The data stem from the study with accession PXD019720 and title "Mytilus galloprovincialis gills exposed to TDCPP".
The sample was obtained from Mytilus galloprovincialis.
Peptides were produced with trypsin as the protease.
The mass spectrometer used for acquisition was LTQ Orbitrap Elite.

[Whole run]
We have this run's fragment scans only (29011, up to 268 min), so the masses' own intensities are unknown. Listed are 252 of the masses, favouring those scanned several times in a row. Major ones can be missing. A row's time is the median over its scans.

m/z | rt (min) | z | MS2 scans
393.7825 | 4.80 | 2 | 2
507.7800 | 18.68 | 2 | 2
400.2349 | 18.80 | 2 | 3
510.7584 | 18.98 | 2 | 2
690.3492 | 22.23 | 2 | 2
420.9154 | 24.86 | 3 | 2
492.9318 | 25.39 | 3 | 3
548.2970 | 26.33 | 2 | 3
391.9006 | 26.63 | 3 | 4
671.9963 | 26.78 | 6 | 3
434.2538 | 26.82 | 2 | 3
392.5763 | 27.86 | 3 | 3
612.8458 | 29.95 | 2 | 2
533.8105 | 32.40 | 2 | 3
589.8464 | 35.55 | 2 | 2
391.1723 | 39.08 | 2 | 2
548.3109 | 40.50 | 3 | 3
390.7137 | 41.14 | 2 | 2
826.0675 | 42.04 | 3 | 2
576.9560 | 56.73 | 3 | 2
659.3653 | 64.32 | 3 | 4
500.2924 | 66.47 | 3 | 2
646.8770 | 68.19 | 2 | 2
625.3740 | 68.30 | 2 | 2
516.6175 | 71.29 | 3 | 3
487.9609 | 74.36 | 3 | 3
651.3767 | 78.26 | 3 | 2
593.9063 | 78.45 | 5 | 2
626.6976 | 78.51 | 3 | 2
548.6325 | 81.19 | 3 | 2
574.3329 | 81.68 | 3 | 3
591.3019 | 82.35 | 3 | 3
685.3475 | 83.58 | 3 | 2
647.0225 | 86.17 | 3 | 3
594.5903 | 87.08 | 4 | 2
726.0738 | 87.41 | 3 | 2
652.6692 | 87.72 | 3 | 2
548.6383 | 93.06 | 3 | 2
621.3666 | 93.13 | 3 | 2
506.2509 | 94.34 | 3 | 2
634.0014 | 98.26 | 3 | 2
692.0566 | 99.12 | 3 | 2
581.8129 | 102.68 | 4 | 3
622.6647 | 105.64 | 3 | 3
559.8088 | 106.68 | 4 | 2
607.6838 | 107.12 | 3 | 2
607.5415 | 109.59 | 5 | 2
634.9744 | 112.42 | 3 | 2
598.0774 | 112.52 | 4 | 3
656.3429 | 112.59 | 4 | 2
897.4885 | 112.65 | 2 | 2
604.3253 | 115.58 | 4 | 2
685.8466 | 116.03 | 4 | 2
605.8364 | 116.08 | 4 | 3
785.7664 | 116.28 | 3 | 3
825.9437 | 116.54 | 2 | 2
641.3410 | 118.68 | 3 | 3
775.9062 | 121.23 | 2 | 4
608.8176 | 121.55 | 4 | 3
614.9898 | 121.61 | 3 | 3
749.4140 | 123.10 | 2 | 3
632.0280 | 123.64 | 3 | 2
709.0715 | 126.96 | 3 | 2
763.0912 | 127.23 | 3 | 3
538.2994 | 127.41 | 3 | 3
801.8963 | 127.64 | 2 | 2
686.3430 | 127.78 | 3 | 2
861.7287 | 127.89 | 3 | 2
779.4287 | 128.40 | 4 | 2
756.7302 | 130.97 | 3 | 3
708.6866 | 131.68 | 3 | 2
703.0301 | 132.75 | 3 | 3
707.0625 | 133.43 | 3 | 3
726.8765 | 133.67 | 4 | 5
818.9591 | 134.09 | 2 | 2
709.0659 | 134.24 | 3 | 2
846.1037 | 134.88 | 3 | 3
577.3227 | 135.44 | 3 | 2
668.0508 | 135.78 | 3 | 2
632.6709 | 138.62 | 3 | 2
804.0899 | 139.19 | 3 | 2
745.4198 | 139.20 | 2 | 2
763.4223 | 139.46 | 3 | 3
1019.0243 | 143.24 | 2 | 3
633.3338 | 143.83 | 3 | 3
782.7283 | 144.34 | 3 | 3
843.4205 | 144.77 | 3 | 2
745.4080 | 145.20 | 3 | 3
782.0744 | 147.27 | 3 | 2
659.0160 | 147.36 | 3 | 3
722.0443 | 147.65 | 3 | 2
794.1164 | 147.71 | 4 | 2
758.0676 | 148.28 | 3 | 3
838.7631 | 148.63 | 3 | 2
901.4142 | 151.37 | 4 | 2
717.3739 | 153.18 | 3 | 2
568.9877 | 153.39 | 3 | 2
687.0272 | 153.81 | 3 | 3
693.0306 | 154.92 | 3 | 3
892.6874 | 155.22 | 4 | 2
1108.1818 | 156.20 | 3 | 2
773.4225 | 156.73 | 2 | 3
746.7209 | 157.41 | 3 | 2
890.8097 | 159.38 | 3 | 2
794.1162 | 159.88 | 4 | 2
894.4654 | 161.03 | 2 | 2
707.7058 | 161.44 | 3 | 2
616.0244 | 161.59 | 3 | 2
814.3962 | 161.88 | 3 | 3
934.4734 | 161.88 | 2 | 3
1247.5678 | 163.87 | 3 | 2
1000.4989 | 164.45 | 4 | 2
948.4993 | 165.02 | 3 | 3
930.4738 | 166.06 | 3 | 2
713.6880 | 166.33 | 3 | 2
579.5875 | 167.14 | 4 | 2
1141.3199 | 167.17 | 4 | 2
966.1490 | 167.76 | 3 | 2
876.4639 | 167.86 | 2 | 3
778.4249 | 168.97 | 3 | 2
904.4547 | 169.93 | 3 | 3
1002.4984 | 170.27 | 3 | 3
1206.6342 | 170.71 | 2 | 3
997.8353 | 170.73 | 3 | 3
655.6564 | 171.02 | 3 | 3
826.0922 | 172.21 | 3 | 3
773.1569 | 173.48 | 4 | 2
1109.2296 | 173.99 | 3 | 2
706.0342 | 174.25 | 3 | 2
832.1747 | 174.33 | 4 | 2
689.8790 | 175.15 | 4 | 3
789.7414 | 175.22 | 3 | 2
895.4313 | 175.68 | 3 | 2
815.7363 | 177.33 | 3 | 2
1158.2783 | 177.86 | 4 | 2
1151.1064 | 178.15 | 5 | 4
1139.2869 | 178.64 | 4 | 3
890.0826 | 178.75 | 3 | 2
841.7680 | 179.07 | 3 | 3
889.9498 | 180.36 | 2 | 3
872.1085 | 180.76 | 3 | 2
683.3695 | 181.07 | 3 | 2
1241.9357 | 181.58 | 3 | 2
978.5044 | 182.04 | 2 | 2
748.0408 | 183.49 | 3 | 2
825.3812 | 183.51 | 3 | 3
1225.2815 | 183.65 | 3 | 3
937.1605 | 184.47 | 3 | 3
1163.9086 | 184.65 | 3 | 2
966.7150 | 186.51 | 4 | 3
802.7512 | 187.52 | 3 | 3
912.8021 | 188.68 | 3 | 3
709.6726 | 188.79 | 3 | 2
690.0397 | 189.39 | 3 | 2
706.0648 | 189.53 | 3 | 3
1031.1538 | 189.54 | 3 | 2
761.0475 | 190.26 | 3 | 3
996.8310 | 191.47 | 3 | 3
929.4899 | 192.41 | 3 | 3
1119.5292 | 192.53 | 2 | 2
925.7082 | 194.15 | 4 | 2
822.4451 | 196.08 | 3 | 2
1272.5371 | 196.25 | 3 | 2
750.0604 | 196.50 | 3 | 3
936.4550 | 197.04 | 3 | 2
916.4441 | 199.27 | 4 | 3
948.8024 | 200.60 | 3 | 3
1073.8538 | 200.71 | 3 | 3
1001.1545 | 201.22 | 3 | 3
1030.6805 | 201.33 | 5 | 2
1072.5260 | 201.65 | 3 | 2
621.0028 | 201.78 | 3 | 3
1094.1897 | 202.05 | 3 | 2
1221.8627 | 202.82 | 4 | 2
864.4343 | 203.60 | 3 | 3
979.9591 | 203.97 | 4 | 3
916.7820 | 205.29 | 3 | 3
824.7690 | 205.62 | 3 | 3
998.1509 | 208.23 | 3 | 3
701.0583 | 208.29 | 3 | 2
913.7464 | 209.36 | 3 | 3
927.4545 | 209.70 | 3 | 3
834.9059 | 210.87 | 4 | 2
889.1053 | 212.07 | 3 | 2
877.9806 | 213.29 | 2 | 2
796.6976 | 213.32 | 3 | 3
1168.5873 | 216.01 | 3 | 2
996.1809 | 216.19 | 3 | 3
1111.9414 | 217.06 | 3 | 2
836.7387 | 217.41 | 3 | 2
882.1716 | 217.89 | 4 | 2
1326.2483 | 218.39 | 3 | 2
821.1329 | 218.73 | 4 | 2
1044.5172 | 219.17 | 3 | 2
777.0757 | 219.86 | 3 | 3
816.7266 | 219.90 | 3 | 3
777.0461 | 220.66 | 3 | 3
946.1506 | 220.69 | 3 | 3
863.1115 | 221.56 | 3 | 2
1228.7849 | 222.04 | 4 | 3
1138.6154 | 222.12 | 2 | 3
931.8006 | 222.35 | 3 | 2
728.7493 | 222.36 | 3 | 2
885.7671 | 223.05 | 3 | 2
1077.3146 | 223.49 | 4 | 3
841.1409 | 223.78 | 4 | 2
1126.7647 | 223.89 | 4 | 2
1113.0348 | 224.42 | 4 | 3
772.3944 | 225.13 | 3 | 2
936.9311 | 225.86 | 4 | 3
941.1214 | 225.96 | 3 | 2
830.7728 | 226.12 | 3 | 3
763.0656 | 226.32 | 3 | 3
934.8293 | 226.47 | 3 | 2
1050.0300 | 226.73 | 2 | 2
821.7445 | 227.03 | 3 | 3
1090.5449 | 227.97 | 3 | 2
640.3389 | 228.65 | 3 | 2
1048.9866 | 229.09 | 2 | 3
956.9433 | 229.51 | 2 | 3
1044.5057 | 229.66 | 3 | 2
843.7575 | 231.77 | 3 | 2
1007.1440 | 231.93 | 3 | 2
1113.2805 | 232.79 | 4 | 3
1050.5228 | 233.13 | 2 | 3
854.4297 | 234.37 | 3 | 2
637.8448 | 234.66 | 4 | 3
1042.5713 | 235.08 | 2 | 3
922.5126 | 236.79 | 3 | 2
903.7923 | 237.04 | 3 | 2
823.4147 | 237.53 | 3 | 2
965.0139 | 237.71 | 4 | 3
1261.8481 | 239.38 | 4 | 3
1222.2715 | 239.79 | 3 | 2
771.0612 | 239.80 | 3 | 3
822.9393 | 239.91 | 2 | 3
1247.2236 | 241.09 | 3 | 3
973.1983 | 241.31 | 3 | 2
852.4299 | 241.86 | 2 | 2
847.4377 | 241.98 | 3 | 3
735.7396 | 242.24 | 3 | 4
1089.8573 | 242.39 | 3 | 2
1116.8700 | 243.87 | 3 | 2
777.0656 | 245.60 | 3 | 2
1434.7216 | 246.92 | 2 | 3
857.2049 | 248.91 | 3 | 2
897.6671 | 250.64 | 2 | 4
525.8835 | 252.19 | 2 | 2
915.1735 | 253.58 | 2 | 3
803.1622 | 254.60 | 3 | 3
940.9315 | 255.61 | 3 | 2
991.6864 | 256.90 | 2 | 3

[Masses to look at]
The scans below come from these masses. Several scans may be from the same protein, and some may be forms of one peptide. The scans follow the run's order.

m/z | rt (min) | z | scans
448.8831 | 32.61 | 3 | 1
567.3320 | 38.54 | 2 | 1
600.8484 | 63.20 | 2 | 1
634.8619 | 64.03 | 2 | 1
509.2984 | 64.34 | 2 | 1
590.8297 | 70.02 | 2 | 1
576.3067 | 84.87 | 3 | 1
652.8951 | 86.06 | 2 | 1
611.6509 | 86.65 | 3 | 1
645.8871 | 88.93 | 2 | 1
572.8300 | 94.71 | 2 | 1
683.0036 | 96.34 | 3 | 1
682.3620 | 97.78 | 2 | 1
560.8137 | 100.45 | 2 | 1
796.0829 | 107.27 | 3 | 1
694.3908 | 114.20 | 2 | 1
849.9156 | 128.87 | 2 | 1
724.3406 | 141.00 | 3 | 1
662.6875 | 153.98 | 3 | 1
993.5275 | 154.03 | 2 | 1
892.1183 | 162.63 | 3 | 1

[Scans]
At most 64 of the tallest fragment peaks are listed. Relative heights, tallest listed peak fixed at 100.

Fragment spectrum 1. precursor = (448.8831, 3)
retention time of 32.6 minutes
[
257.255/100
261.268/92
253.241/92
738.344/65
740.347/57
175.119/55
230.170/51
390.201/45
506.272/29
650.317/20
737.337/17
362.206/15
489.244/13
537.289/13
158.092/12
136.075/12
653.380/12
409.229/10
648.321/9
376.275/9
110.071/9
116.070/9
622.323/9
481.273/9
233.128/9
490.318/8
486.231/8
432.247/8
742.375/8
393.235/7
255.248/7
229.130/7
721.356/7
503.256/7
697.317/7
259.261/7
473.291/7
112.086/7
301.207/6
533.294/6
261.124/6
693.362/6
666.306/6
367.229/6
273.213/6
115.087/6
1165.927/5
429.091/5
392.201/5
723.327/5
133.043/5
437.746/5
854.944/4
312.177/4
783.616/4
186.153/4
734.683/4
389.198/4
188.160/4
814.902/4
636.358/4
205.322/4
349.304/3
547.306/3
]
Annotation:
  175.119 y1
  312.177 y2
  409.229 y3
  537.289 y5
  697.317 y6
  301.207 b1
  432.247 b2
  533.294 b3
  648.321 b4
  158.092 y1-NH3
  392.201 y3-NH3
  273.213 a1
  110.071 immonium H
  112.086 immonium R-NH3
  133.043 immonium C(cam)
  230.170 intact tag
Peptide call: (tmt)-AMTDC(cam)GAPHR
Probability: 99%
Source protein: Dynein heavy chain, axonemal (MGAL_10B002493, A0A8B6FN07)

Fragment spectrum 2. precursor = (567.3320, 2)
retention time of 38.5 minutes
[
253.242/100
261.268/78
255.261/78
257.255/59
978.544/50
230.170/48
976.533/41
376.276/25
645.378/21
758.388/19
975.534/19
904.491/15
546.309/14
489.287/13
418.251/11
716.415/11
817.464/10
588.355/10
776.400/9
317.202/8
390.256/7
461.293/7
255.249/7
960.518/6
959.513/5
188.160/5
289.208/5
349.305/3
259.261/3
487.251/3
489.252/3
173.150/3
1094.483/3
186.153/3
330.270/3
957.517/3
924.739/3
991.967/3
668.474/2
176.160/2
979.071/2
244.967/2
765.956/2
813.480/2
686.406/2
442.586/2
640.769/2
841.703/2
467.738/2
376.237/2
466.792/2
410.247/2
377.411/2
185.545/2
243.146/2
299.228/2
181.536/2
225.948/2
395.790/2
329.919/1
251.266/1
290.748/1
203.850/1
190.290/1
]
Annotation:
  376.276 y1
  588.355 y3
  645.378 y4
  716.415 y5
  817.464 y6
  317.202 b1
  418.251 b2
  489.287 b3
  546.309 b4
  758.388 b6
  289.208 a1
  390.256 a2
  461.293 a3
  230.170 intact tag
Peptide call: (tmt)-STAGPDK(tmt)
Probability: 95%
Source protein: Uncharacterized protein (MGAL_10B077548, A0A8B6G9E9)

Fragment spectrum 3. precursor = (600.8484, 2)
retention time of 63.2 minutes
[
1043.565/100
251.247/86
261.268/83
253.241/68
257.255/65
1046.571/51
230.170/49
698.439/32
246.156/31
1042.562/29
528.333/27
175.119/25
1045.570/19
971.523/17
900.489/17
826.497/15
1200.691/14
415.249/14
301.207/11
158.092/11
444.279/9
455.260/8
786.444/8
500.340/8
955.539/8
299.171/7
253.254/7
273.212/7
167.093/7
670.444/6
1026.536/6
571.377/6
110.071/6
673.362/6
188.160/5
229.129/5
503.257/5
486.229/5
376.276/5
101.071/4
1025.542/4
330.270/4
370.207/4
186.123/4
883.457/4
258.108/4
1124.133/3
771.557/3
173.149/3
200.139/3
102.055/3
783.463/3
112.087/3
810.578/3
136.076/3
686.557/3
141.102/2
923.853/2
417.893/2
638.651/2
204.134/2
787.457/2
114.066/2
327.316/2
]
Annotation:
  175.119 y1
  246.156 y2
  503.257 y4
  673.362 y6
  786.444 y7
  900.489 y8
  301.207 b1
  415.249 b2
  528.333 b3
  698.439 b5
  826.497 b6
  955.539 b7
  158.092 y1-NH3
  229.129 y2-NH3
  486.229 y4-NH3
  883.457 y8-NH3
  273.212 a1
  500.340 a3
  670.444 a5
  1200.691 prec
  299.171 int. NLA
  101.071 immonium Q
  102.055 immonium E
  112.087 immonium R-NH3
  230.170 intact tag
Peptide call: (tmt)-ANLAVQEAR
Probability: 99%
Source protein: Dynein heavy chain, axonemal (MGAL_10B002493, A0A8B6FN07)

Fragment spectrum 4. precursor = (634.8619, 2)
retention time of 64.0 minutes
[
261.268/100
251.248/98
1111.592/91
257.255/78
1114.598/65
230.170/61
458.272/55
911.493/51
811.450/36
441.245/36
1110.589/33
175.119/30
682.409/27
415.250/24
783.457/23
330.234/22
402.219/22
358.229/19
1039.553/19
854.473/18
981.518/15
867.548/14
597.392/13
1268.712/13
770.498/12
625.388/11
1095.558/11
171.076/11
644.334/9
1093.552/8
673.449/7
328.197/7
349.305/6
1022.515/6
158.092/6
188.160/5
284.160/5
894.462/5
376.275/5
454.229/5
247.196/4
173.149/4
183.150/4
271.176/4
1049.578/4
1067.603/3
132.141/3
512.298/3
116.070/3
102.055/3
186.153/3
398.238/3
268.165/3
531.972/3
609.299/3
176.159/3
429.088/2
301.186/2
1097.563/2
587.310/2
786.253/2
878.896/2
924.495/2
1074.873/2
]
Annotation:
  175.119 y1
  458.272 y4
  587.310 y5
  644.334 y6
  854.473 y8
  911.493 y9
  358.229 b1
  415.250 b2
  512.298 b3
  625.388 b4
  682.409 b5
  811.450 b6
  924.495 b7
  981.518 b8
  158.092 y1-NH3
  271.176 y2-NH3
  328.197 y3-NH3
  441.245 y4-NH3
  894.462 y9-NH3
  330.234 a1
  597.392 a4
  783.457 a6
  1268.712 prec
  268.165 int. GPI
  284.160 int. P(ox)GI
  102.055 immonium E
  230.170 intact tag
Peptide call: (tmt)-QGPIGEP(ox)GIR
Probability: 90%
Source protein: Collagen, type XVIII, alpha (MGAL_10B039461, A0A8B6F7Q1)

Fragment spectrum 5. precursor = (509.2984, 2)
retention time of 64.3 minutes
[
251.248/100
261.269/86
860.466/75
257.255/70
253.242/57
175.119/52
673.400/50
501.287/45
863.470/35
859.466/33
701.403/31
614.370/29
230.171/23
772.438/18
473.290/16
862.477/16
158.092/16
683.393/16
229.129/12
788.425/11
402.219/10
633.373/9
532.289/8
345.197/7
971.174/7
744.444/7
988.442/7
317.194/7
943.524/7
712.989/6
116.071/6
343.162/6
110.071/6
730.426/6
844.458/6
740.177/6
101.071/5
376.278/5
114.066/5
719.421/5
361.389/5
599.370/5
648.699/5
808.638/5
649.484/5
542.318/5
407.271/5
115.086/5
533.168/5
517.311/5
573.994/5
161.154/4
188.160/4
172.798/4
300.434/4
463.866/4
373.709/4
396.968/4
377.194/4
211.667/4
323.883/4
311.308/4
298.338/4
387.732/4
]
Annotation:
  175.119 y1
  317.194 y3
  517.311 y5
  673.400 y7
  345.197 b1
  402.219 b2
  501.287 b3
  614.370 b4
  701.403 b5
  772.438 b6
  158.092 y1-NH3
  229.129 y2-NH3
  683.393 b5-H2O
  473.290 a3
  744.444 a6
  230.171 intact tag
Peptide call: (tmt)-DGVLSAAR
Probability: 99%
Source protein: SH3 domain-containing protein (MGAL_10B073607, A0A8B6HA24)

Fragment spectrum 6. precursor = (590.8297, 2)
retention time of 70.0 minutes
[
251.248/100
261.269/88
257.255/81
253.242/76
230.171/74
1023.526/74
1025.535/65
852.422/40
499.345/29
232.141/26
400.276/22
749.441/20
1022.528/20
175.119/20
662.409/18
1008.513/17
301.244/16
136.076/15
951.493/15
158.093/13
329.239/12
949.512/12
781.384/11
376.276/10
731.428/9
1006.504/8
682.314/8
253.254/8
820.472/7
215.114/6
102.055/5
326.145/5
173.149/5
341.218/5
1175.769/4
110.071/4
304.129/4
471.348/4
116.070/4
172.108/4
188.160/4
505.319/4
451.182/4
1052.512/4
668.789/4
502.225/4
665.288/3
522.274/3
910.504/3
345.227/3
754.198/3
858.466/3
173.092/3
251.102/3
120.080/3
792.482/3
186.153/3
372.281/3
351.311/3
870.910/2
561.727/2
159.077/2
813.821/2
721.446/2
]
Annotation:
  175.119 y1
  232.141 y2
  682.314 y6
  781.384 y7
  852.422 y8
  329.239 b1
  400.276 b2
  499.345 b3
  662.409 b4
  749.441 b5
  820.472 b6
  949.512 b7
  158.093 y1-NH3
  215.114 y2-NH3
  502.225 y5-NH3
  665.288 y6-NH3
  731.428 b5-H2O
  301.244 a1
  372.281 a2
  471.348 a3
  721.446 a5
  792.482 a6
  451.182 int. YSAE
  102.055 immonium E
  136.076 immonium Y
  230.171 intact tag
Peptide call: (tmt)-VAVYSAEGR
Probability: 99%
Source protein: Uncharacterized protein (MGAL_10B039392, A0A8B6ENM9)

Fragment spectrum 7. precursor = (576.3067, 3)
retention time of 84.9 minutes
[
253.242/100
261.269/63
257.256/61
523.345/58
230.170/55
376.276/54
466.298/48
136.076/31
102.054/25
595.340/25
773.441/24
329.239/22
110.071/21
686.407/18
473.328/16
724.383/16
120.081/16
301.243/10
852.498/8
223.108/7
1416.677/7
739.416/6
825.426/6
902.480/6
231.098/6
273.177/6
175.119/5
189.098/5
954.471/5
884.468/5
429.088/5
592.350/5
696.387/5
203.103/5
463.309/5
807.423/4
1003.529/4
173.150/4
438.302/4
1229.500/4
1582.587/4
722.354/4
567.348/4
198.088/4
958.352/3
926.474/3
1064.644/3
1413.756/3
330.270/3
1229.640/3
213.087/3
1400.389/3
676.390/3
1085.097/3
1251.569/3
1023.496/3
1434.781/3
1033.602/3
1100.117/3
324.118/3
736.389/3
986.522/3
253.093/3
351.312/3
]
Annotation:
  376.276 y1
  523.345 y2
  686.407 y3
  773.441 y4
  902.480 y5
  1003.529 y6
  329.239 b1
  466.298 b2
  595.340 b3
  724.383 b4
  825.426 b5
  954.471 b6
  884.468 y5-H2O
  807.423 b5-H2O
  1023.496 b7-H2O
  301.243 a1
  438.302 a2
  567.348 a3
  696.387 a4
  926.474 a6
  203.103 int. ET-CO
  213.087 int. ET-H2O
  231.098 int. ET
  102.054 immonium E
  110.071 immonium H
  120.081 immonium F
  136.076 immonium Y
  230.170 intact tag
Peptide call: (tmt)-VHEETESYFK(tmt)
Probability: 99%
Source protein: Alpha/beta hydrolase fold-3 domain-containing protein (MGAL_10B028443, A0A8B6FEK5)

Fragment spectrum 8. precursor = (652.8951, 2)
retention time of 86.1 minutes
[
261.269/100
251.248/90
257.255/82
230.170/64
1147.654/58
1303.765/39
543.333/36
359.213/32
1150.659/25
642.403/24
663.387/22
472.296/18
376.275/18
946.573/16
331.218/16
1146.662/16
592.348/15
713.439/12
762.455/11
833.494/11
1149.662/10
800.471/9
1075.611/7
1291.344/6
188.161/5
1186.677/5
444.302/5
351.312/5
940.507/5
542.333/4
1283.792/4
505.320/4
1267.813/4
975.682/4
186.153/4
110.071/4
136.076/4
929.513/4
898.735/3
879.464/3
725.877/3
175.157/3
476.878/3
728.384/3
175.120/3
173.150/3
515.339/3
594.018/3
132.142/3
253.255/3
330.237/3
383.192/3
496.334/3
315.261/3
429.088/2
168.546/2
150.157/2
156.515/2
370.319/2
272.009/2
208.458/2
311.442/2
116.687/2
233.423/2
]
Annotation:
  376.275 y1
  505.320 y2
  592.348 y3
  663.387 y4
  762.455 y5
  833.494 y6
  946.573 y7
  359.213 b1
  472.296 b2
  543.333 b3
  642.403 b4
  713.439 b5
  800.471 b6
  929.513 b7
  331.218 a1
  444.302 a2
  515.339 a3
  230.170 intact tag
Peptide call: (tmt)-ELAVASEK(tmt)
Probability: 99%
Source protein: Dynein heavy chain, axonemal (MGAL_10B002493, A0A8B6FN07)

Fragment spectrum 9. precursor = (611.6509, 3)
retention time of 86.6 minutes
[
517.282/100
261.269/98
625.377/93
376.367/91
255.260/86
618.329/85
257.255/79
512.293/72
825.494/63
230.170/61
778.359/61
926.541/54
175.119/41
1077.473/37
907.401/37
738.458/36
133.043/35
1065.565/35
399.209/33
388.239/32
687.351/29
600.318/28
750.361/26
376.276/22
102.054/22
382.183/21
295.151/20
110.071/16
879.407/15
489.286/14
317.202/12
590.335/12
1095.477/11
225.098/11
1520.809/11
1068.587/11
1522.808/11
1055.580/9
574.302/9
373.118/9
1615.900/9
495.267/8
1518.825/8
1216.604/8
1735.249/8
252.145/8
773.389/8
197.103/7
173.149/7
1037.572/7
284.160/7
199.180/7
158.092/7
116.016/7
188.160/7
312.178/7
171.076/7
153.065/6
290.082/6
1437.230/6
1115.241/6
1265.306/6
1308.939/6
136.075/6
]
Annotation:
  175.119 y1
  312.178 y2
  399.209 y3
  512.293 y4
  625.377 y5
  738.458 y6
  825.494 y7
  926.541 y8
  1055.580 y9
  317.202 b1
  388.239 b2
  517.282 b3
  618.329 b4
  778.359 b5
  907.401 b6
  1095.477 b8
  158.092 y1-NH3
  295.151 y2-NH3
  382.183 y3-NH3
  495.267 y4-NH3
  1037.572 y9-H2O
  750.361 y13-NH3++
  600.318 b4-H2O
  1077.473 b8-H2O
  489.286 a3
  590.335 a4
  879.407 a6
  197.103 int. SH-CO
  225.098 int. SH
  290.082 int. C(cam)E
  102.054 immonium E
  110.071 immonium H
  133.043 immonium C(cam)
  230.170 intact tag
Peptide call: (tmt)-SAETC(cam)ETSLLISHR
Probability: 99%
Source protein: Uncharacterized protein (MGAL_10B039392, A0A8B6ENM9)

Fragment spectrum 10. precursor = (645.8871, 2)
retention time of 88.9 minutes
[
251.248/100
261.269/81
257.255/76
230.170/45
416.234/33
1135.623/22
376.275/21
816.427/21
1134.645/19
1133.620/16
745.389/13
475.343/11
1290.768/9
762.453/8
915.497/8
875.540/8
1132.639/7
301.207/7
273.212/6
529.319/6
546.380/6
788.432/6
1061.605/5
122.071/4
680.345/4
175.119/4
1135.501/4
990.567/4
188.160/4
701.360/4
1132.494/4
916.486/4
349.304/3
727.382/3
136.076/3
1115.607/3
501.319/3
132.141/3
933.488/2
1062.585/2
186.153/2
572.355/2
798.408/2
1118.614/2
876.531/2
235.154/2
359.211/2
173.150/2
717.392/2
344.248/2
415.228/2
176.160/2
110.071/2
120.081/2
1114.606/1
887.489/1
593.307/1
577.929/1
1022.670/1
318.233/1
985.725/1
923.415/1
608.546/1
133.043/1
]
Annotation:
  376.275 y1
  475.343 y2
  546.380 y3
  762.453 y5
  875.540 y6
  990.567 y7
  301.207 b1
  416.234 b2
  529.319 b3
  745.389 b5
  816.427 b6
  915.497 b7
  727.382 b5-H2O
  273.212 a1
  501.319 a3
  788.432 a6
  1290.768 prec
  230.170 intact tag
Peptide call: (tmt)-ADIDTAVK(tmt)
Probability: 99%
Source protein: glutamate--tRNA ligase (MGAL_10B036714, A0A8B6CIW3)

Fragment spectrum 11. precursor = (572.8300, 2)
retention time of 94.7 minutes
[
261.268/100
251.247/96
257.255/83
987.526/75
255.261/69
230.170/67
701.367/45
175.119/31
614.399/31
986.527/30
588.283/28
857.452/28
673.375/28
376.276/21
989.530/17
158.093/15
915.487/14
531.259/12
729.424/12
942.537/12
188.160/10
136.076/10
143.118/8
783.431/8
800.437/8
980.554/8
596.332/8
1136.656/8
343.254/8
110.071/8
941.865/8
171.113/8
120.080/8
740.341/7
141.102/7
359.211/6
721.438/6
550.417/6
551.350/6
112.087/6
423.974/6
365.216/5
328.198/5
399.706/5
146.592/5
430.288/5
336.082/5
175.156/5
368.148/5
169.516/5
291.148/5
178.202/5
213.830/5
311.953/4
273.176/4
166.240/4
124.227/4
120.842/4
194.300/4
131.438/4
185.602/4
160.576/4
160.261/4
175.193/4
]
Annotation:
  175.119 y1
  614.399 y6
  729.424 y7
  365.216 y7++
  531.259 b3
  588.283 b4
  701.367 b5
  800.437 b6
  857.452 b7
  158.093 y1-NH3
  328.198 y3-NH3
  673.375 a5
  112.087 immonium R-NH3
  230.170 intact tag
Peptide call: (tmt)-GEDGLVGLR
Probability: 99%
Source protein: Collagen, type XVIII, alpha (MGAL_10B039461, A0A8B6F7Q1)

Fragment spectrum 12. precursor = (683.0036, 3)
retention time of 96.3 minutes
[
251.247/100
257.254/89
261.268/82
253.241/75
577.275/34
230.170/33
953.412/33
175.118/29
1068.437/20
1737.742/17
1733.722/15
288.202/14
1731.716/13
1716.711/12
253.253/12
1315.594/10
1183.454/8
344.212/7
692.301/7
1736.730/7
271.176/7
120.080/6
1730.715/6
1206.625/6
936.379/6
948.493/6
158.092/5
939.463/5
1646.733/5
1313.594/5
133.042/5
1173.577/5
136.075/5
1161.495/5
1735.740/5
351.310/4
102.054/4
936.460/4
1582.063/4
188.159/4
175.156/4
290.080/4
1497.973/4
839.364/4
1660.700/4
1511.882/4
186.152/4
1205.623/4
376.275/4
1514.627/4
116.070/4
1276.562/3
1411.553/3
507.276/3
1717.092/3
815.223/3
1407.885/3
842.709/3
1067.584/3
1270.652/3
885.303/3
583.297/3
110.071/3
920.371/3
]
Annotation:
  175.118 y1
  288.202 y2
  577.275 y4
  692.301 y5
  839.364 y6
  953.412 y7
  1068.437 y8
  1183.454 y9
  344.212 b1
  507.276 b2
  158.092 y1-NH3
  271.176 y2-NH3
  936.379 y7-NH3
  102.054 immonium E
  120.080 immonium F
  133.042 immonium C(cam)
  136.075 immonium Y
  230.170 intact tag
Peptide call: (tmt)-NYK(tmt)DDNFDC(cam)ELR
Probability: 99%
Source protein: Heterogeneous nuclear ribonucleoprotein K (MGAL_10B008791, A0A8B6C7D8)

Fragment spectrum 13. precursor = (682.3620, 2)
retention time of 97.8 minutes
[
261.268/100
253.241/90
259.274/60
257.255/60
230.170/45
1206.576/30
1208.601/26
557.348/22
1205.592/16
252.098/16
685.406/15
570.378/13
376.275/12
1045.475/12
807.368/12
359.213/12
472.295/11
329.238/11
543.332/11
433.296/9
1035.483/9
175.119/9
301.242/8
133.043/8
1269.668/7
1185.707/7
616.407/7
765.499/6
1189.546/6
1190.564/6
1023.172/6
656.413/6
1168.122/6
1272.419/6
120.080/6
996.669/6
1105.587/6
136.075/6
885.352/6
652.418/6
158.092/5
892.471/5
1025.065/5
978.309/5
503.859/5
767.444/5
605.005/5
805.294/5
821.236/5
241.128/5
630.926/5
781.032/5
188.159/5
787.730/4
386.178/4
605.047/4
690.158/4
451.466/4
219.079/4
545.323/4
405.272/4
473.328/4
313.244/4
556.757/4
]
Annotation:
  175.119 y1
  807.368 y6
  1035.483 y8
  329.238 b1
  557.348 b3
  685.406 b4
  158.092 y1-NH3
  386.178 y3-NH3
  301.242 a1
  120.080 immonium F
  230.170 intact tag
Peptide call: (tmt)-VIDQFENNR
Probability: 90%
Source protein: Fas-associated protein with death domain (W5XUA9)

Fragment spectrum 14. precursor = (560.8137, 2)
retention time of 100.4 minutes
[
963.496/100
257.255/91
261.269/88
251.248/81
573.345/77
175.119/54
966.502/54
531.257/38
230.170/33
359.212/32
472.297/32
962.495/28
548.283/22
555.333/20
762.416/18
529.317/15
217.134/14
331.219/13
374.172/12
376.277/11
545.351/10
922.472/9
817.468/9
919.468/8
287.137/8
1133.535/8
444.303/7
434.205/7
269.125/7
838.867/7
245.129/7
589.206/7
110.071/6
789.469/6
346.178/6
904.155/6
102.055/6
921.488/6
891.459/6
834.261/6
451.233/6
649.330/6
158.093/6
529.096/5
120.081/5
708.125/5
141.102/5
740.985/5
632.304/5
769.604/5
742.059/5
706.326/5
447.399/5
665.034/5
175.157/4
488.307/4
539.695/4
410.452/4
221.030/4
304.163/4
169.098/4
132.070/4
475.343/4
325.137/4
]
Annotation:
  175.119 y1
  304.163 y2
  451.233 y3
  548.283 y4
  649.330 y5
  762.416 y6
  359.212 b1
  472.297 b2
  573.345 b3
  817.468 b5
  158.093 y1-NH3
  287.137 y2-NH3
  434.205 y3-NH3
  531.257 y4-NH3
  632.304 y5-NH3
  555.333 b3-H2O
  331.219 a1
  444.303 a2
  545.351 a3
  789.469 a5
  346.178 int. TPF
  374.172 int. PFE
  102.055 immonium E
  120.081 immonium F
  230.170 intact tag
Peptide call: (tmt)-ELTPFER
Probability: 99%
Source protein: Dynein heavy chain, axonemal (MGAL_10B002493, A0A8B6FN07)

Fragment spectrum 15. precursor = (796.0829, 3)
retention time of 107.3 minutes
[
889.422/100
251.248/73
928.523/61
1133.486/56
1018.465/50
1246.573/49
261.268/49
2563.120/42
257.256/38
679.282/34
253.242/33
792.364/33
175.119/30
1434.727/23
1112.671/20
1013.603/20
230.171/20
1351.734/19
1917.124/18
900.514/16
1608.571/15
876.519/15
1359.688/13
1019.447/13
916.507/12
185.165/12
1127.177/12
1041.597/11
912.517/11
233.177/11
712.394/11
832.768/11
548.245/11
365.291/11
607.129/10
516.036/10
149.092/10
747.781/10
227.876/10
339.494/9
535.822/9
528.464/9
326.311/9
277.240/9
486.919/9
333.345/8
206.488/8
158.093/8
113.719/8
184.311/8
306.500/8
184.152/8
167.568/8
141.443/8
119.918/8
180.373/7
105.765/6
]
Annotation:
  175.119 y1
  548.245 y5
  679.282 y6
  792.364 y7
  889.422 y8
  1018.465 y9
  1133.486 y10
  1246.573 y11
  928.523 b6
  1041.597 b7
  158.093 y1-NH3
  712.394 b4-NH3
  1351.734 b10-NH3
  1013.603 a7
  230.171 intact tag
Peptide call: (tmt)-RQSQAQIVIDEPLMGSNDR
Probability: 99%
Source protein: Heterogeneous nuclear ribonucleoprotein K (MGAL_10B008791, A0A8B6C7D8)

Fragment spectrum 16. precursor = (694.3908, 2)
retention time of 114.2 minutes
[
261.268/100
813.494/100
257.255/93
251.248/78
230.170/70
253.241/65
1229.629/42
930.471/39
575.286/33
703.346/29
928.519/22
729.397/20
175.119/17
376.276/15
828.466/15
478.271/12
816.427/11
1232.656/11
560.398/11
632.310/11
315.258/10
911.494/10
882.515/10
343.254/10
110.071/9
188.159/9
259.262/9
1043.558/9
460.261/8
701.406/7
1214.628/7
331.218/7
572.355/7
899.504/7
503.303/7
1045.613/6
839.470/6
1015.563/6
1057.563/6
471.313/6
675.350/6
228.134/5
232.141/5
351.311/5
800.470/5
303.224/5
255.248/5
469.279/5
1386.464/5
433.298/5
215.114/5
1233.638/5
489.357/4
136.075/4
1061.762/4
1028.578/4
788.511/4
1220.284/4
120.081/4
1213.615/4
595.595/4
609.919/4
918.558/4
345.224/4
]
Annotation:
  175.119 y1
  345.224 y3
  1057.563 y9
  331.218 b1
  460.261 b2
  701.406 b4
  1043.558 b7
  303.224 a1
  1015.563 a7
  230.170 intact tag
Peptide call: (tmt)-TELQINDAVR
Probability: 75%
Competing matches: other [25%]
Source protein: Uncharacterized protein (MGAL_10B065952, A0A8B6HAN9), if the peptide is right

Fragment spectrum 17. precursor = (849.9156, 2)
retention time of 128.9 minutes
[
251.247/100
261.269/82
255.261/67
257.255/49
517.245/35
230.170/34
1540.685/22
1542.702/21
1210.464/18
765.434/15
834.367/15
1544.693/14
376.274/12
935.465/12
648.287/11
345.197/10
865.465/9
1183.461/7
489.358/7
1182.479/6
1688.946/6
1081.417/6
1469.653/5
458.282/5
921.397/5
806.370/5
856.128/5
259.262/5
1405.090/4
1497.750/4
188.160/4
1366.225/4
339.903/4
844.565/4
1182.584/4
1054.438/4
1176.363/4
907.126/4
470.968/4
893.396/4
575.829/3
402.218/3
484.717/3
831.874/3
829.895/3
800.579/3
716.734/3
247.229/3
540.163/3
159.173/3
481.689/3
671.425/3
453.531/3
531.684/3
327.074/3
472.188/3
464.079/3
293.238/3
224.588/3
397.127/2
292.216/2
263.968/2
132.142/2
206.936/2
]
Annotation:
  376.274 y1
  489.358 y2
  865.465 y5
  1182.584 y7
  345.197 b1
  402.218 b2
  517.245 b3
  648.287 b4
  834.367 b5
  921.397 b6
  1081.417 b7
  1210.464 b8
  806.370 a5
  893.396 a6
  1182.479 a8
  230.170 intact tag
Peptide call: (tmt)-DGDMWSC(cam)EIK(tmt)
Probability: 99%
Source protein: Uncharacterized protein (MGAL_10B077548, A0A8B6G9E9)

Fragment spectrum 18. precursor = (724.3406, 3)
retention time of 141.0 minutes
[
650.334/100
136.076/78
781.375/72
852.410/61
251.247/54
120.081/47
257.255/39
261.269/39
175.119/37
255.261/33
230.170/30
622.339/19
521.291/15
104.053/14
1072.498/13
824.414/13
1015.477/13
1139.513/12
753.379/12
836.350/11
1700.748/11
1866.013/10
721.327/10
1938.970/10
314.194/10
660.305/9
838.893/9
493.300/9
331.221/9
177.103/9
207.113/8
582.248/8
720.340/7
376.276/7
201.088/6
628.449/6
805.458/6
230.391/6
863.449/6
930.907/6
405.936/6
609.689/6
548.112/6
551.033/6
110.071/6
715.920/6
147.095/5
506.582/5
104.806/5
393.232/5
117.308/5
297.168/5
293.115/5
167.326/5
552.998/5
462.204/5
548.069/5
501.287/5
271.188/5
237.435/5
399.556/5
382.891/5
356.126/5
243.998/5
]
Annotation:
  175.119 y1
  331.221 y2
  660.305 y10++
  393.232 b1
  521.291 b3
  650.334 b4
  781.375 b5
  852.410 b6
  1015.477 b7
  1072.498 b8
  314.194 y2-NH3
  720.340 y5-H2O
  721.327 y5-NH3
  836.350 y6-NH3
  1139.513 y9-NH3
  493.300 a3
  622.339 a4
  753.379 a5
  824.414 a6
  201.088 int. AE
  293.115 int. YE
  104.053 immonium M
  120.081 immonium F
  136.076 immonium Y
  230.170 intact tag
Peptide call: (tmt)-YGAEMAYGFVDYEDRR
Probability: 99%
Source protein: Splicing factor, arginine/serine-rich 7 (MGAL_10B021270, A0A8B6FVC3)

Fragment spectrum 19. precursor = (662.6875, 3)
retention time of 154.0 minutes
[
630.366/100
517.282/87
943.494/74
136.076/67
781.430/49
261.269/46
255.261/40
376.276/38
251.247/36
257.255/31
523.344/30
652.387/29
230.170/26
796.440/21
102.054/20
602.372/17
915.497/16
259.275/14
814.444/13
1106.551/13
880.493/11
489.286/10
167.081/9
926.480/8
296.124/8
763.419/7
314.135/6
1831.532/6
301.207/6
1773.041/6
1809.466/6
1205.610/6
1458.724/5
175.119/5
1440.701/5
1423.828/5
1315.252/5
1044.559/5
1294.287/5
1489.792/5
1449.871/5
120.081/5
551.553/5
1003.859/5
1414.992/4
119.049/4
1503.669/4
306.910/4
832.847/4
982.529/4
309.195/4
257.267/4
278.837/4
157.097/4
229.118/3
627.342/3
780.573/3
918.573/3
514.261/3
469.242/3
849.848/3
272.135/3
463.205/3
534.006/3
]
Annotation:
  376.276 y1
  523.344 y2
  652.387 y3
  781.430 y4
  880.493 y5
  301.207 b1
  517.282 b3
  630.366 b4
  814.444 b6
  943.494 b7
  1106.551 b8
  763.419 y4-H2O
  796.440 b6-H2O
  489.286 a3
  602.372 a4
  915.497 a7
  229.118 int. VE
  296.124 int. PSE-H2O
  314.135 int. PSE
  102.054 immonium E
  120.081 immonium F
  136.076 immonium Y
  230.170 intact tag
Peptide call: (tmt)-ASEIPSEYVEEFK(tmt)
Probability: 99%
Source protein: Uncharacterized protein (MGAL_10B077548, A0A8B6G9E9)

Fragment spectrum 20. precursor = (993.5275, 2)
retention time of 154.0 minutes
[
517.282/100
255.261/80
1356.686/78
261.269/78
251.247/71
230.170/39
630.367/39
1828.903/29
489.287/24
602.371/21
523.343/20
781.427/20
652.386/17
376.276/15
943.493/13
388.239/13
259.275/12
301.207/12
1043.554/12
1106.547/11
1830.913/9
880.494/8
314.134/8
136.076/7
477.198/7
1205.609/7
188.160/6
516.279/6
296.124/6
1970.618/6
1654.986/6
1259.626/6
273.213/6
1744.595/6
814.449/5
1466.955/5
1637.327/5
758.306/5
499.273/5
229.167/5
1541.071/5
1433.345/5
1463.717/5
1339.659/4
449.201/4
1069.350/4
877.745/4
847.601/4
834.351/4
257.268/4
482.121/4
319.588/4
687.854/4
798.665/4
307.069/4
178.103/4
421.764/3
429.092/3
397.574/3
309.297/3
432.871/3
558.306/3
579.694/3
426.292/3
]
The same neutral mass as scan 19, in a different charge state and at about the same time. Recurring here: scan 19's b6, b7, b8, y1, y2, y3, y4 and y5.
Annotation:
  376.276 y1
  523.343 y2
  652.386 y3
  781.427 y4
  880.494 y5
  1043.554 y6
  1259.626 y8
  1356.686 y9
  301.207 b1
  388.239 b2
  517.282 b3
  630.367 b4
  814.449 b6
  943.493 b7
  1106.547 b8
  1205.609 b9
  1463.717 b11
  1339.659 y9-NH3
  499.273 b3-H2O
  273.213 a1
  489.287 a3
  602.371 a4
  296.124 int. PSE-H2O
  314.134 int. PSE
  477.198 int. PSEY
  136.076 immonium Y
  230.170 intact tag
Peptide call: (tmt)-ASEIPSEYVEEFK(tmt)
Probability: 99%
Source protein: Uncharacterized protein (MGAL_10B077548, A0A8B6G9E9)

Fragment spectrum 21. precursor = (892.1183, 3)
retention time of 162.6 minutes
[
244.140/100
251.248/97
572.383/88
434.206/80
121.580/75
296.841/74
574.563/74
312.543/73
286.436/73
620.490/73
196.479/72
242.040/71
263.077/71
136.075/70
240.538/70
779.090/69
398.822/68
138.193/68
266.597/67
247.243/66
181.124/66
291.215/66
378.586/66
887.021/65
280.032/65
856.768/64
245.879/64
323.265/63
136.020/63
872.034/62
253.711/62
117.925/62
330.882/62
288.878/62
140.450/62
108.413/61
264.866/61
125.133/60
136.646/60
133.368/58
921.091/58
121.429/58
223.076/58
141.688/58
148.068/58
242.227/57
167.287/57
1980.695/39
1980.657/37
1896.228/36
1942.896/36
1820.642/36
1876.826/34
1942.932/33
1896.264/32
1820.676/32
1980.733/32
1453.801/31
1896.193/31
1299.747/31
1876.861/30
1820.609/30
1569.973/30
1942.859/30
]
Annotation: none made
Peptide call: no reliable match

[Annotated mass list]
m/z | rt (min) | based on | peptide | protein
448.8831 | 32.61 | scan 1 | (tmt)-AMTDC(cam)GAPHR | Dynein heavy chain, axonemal (A0A8B6FN07)
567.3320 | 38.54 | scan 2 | (tmt)-STAGPDK(tmt) | Uncharacterized protein (A0A8B6G9E9)
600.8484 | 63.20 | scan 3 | (tmt)-ANLAVQEAR | Dynein heavy chain, axonemal (A0A8B6FN07)
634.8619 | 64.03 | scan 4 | (tmt)-QGPIGEP(ox)GIR | Collagen, type XVIII, alpha (A0A8B6F7Q1)
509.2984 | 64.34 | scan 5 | (tmt)-DGVLSAAR | SH3 domain-containing protein (A0A8B6HA24)
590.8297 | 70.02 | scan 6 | (tmt)-VAVYSAEGR | Uncharacterized protein (A0A8B6ENM9)
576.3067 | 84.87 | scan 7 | (tmt)-VHEETESYFK(tmt) | Alpha/beta hydrolase fold-3 domain-containing protein (A0A8B6FEK5)
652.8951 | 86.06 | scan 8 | (tmt)-ELAVASEK(tmt) | Dynein heavy chain, axonemal (A0A8B6FN07)
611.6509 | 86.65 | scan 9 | (tmt)-SAETC(cam)ETSLLISHR | Uncharacterized protein (A0A8B6ENM9)
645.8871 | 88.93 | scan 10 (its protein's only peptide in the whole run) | (tmt)-ADIDTAVK(tmt) | glutamate--tRNA ligase (A0A8B6CIW3) (rests on one peptide)
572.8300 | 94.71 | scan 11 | (tmt)-GEDGLVGLR | Collagen, type XVIII, alpha (A0A8B6F7Q1)
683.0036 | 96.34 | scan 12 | (tmt)-NYK(tmt)DDNFDC(cam)ELR | Heterogeneous nuclear ribonucleoprotein K (A0A8B6C7D8)
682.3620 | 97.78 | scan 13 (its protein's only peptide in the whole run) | (tmt)-VIDQFENNR | Fas-associated protein with death domain (W5XUA9) (rests on one peptide)
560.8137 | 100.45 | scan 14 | (tmt)-ELTPFER | Dynein heavy chain, axonemal (A0A8B6FN07)
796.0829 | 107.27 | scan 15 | (tmt)-RQSQAQIVIDEPLMGSNDR | Heterogeneous nuclear ribonucleoprotein K (A0A8B6C7D8)
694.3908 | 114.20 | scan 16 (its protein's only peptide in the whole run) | (tmt)-TELQINDAVR (uncertain) | Uncharacterized protein (A0A8B6HAN9), if the peptide is right (rests on one peptide)
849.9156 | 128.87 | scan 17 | (tmt)-DGDMWSC(cam)EIK(tmt) | Uncharacterized protein (A0A8B6G9E9)
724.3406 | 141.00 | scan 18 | (tmt)-YGAEMAYGFVDYEDRR | Splicing factor, arginine/serine-rich 7 (A0A8B6FVC3)
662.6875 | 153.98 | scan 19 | (tmt)-ASEIPSEYVEEFK(tmt) | Uncharacterized protein (A0A8B6G9E9)
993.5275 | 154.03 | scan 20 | (tmt)-ASEIPSEYVEEFK(tmt) | Uncharacterized protein (A0A8B6G9E9)
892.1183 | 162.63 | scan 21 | unlabelled | -

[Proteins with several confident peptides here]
- Scans 1, 3, 8 and 14: 4 peptides of Dynein heavy chain, axonemal (MGAL_10B002493, A0A8B6FN07). These scans cover residues 1215-1221, 1616-1625, 2571-2578 and 2769-2777 of its 3966 residues.
- Scans 2, 17, 19 and 20: 3 peptides of Uncharacterized protein (MGAL_10B077548, A0A8B6G9E9). These scans cover residues 24-36 and 47-63 of its 122 residues.
- Scans 4 and 11: 2 peptides of Collagen, type XVIII, alpha (MGAL_10B039461, A0A8B6F7Q1). These scans cover residues 857-866 and 1009-1017 of its 1499 residues.
- Scans 6 and 9: 2 peptides of Uncharacterized protein (MGAL_10B039392, A0A8B6ENM9). These scans cover residues 24-37 and 45-53 of its 718 residues.
- Scans 12 and 15: 2 peptides of Heterogeneous nuclear ribonucleoprotein K (MGAL_10B008791, A0A8B6C7D8). These scans cover residues 104-115 and 444-462 of its 491 residues.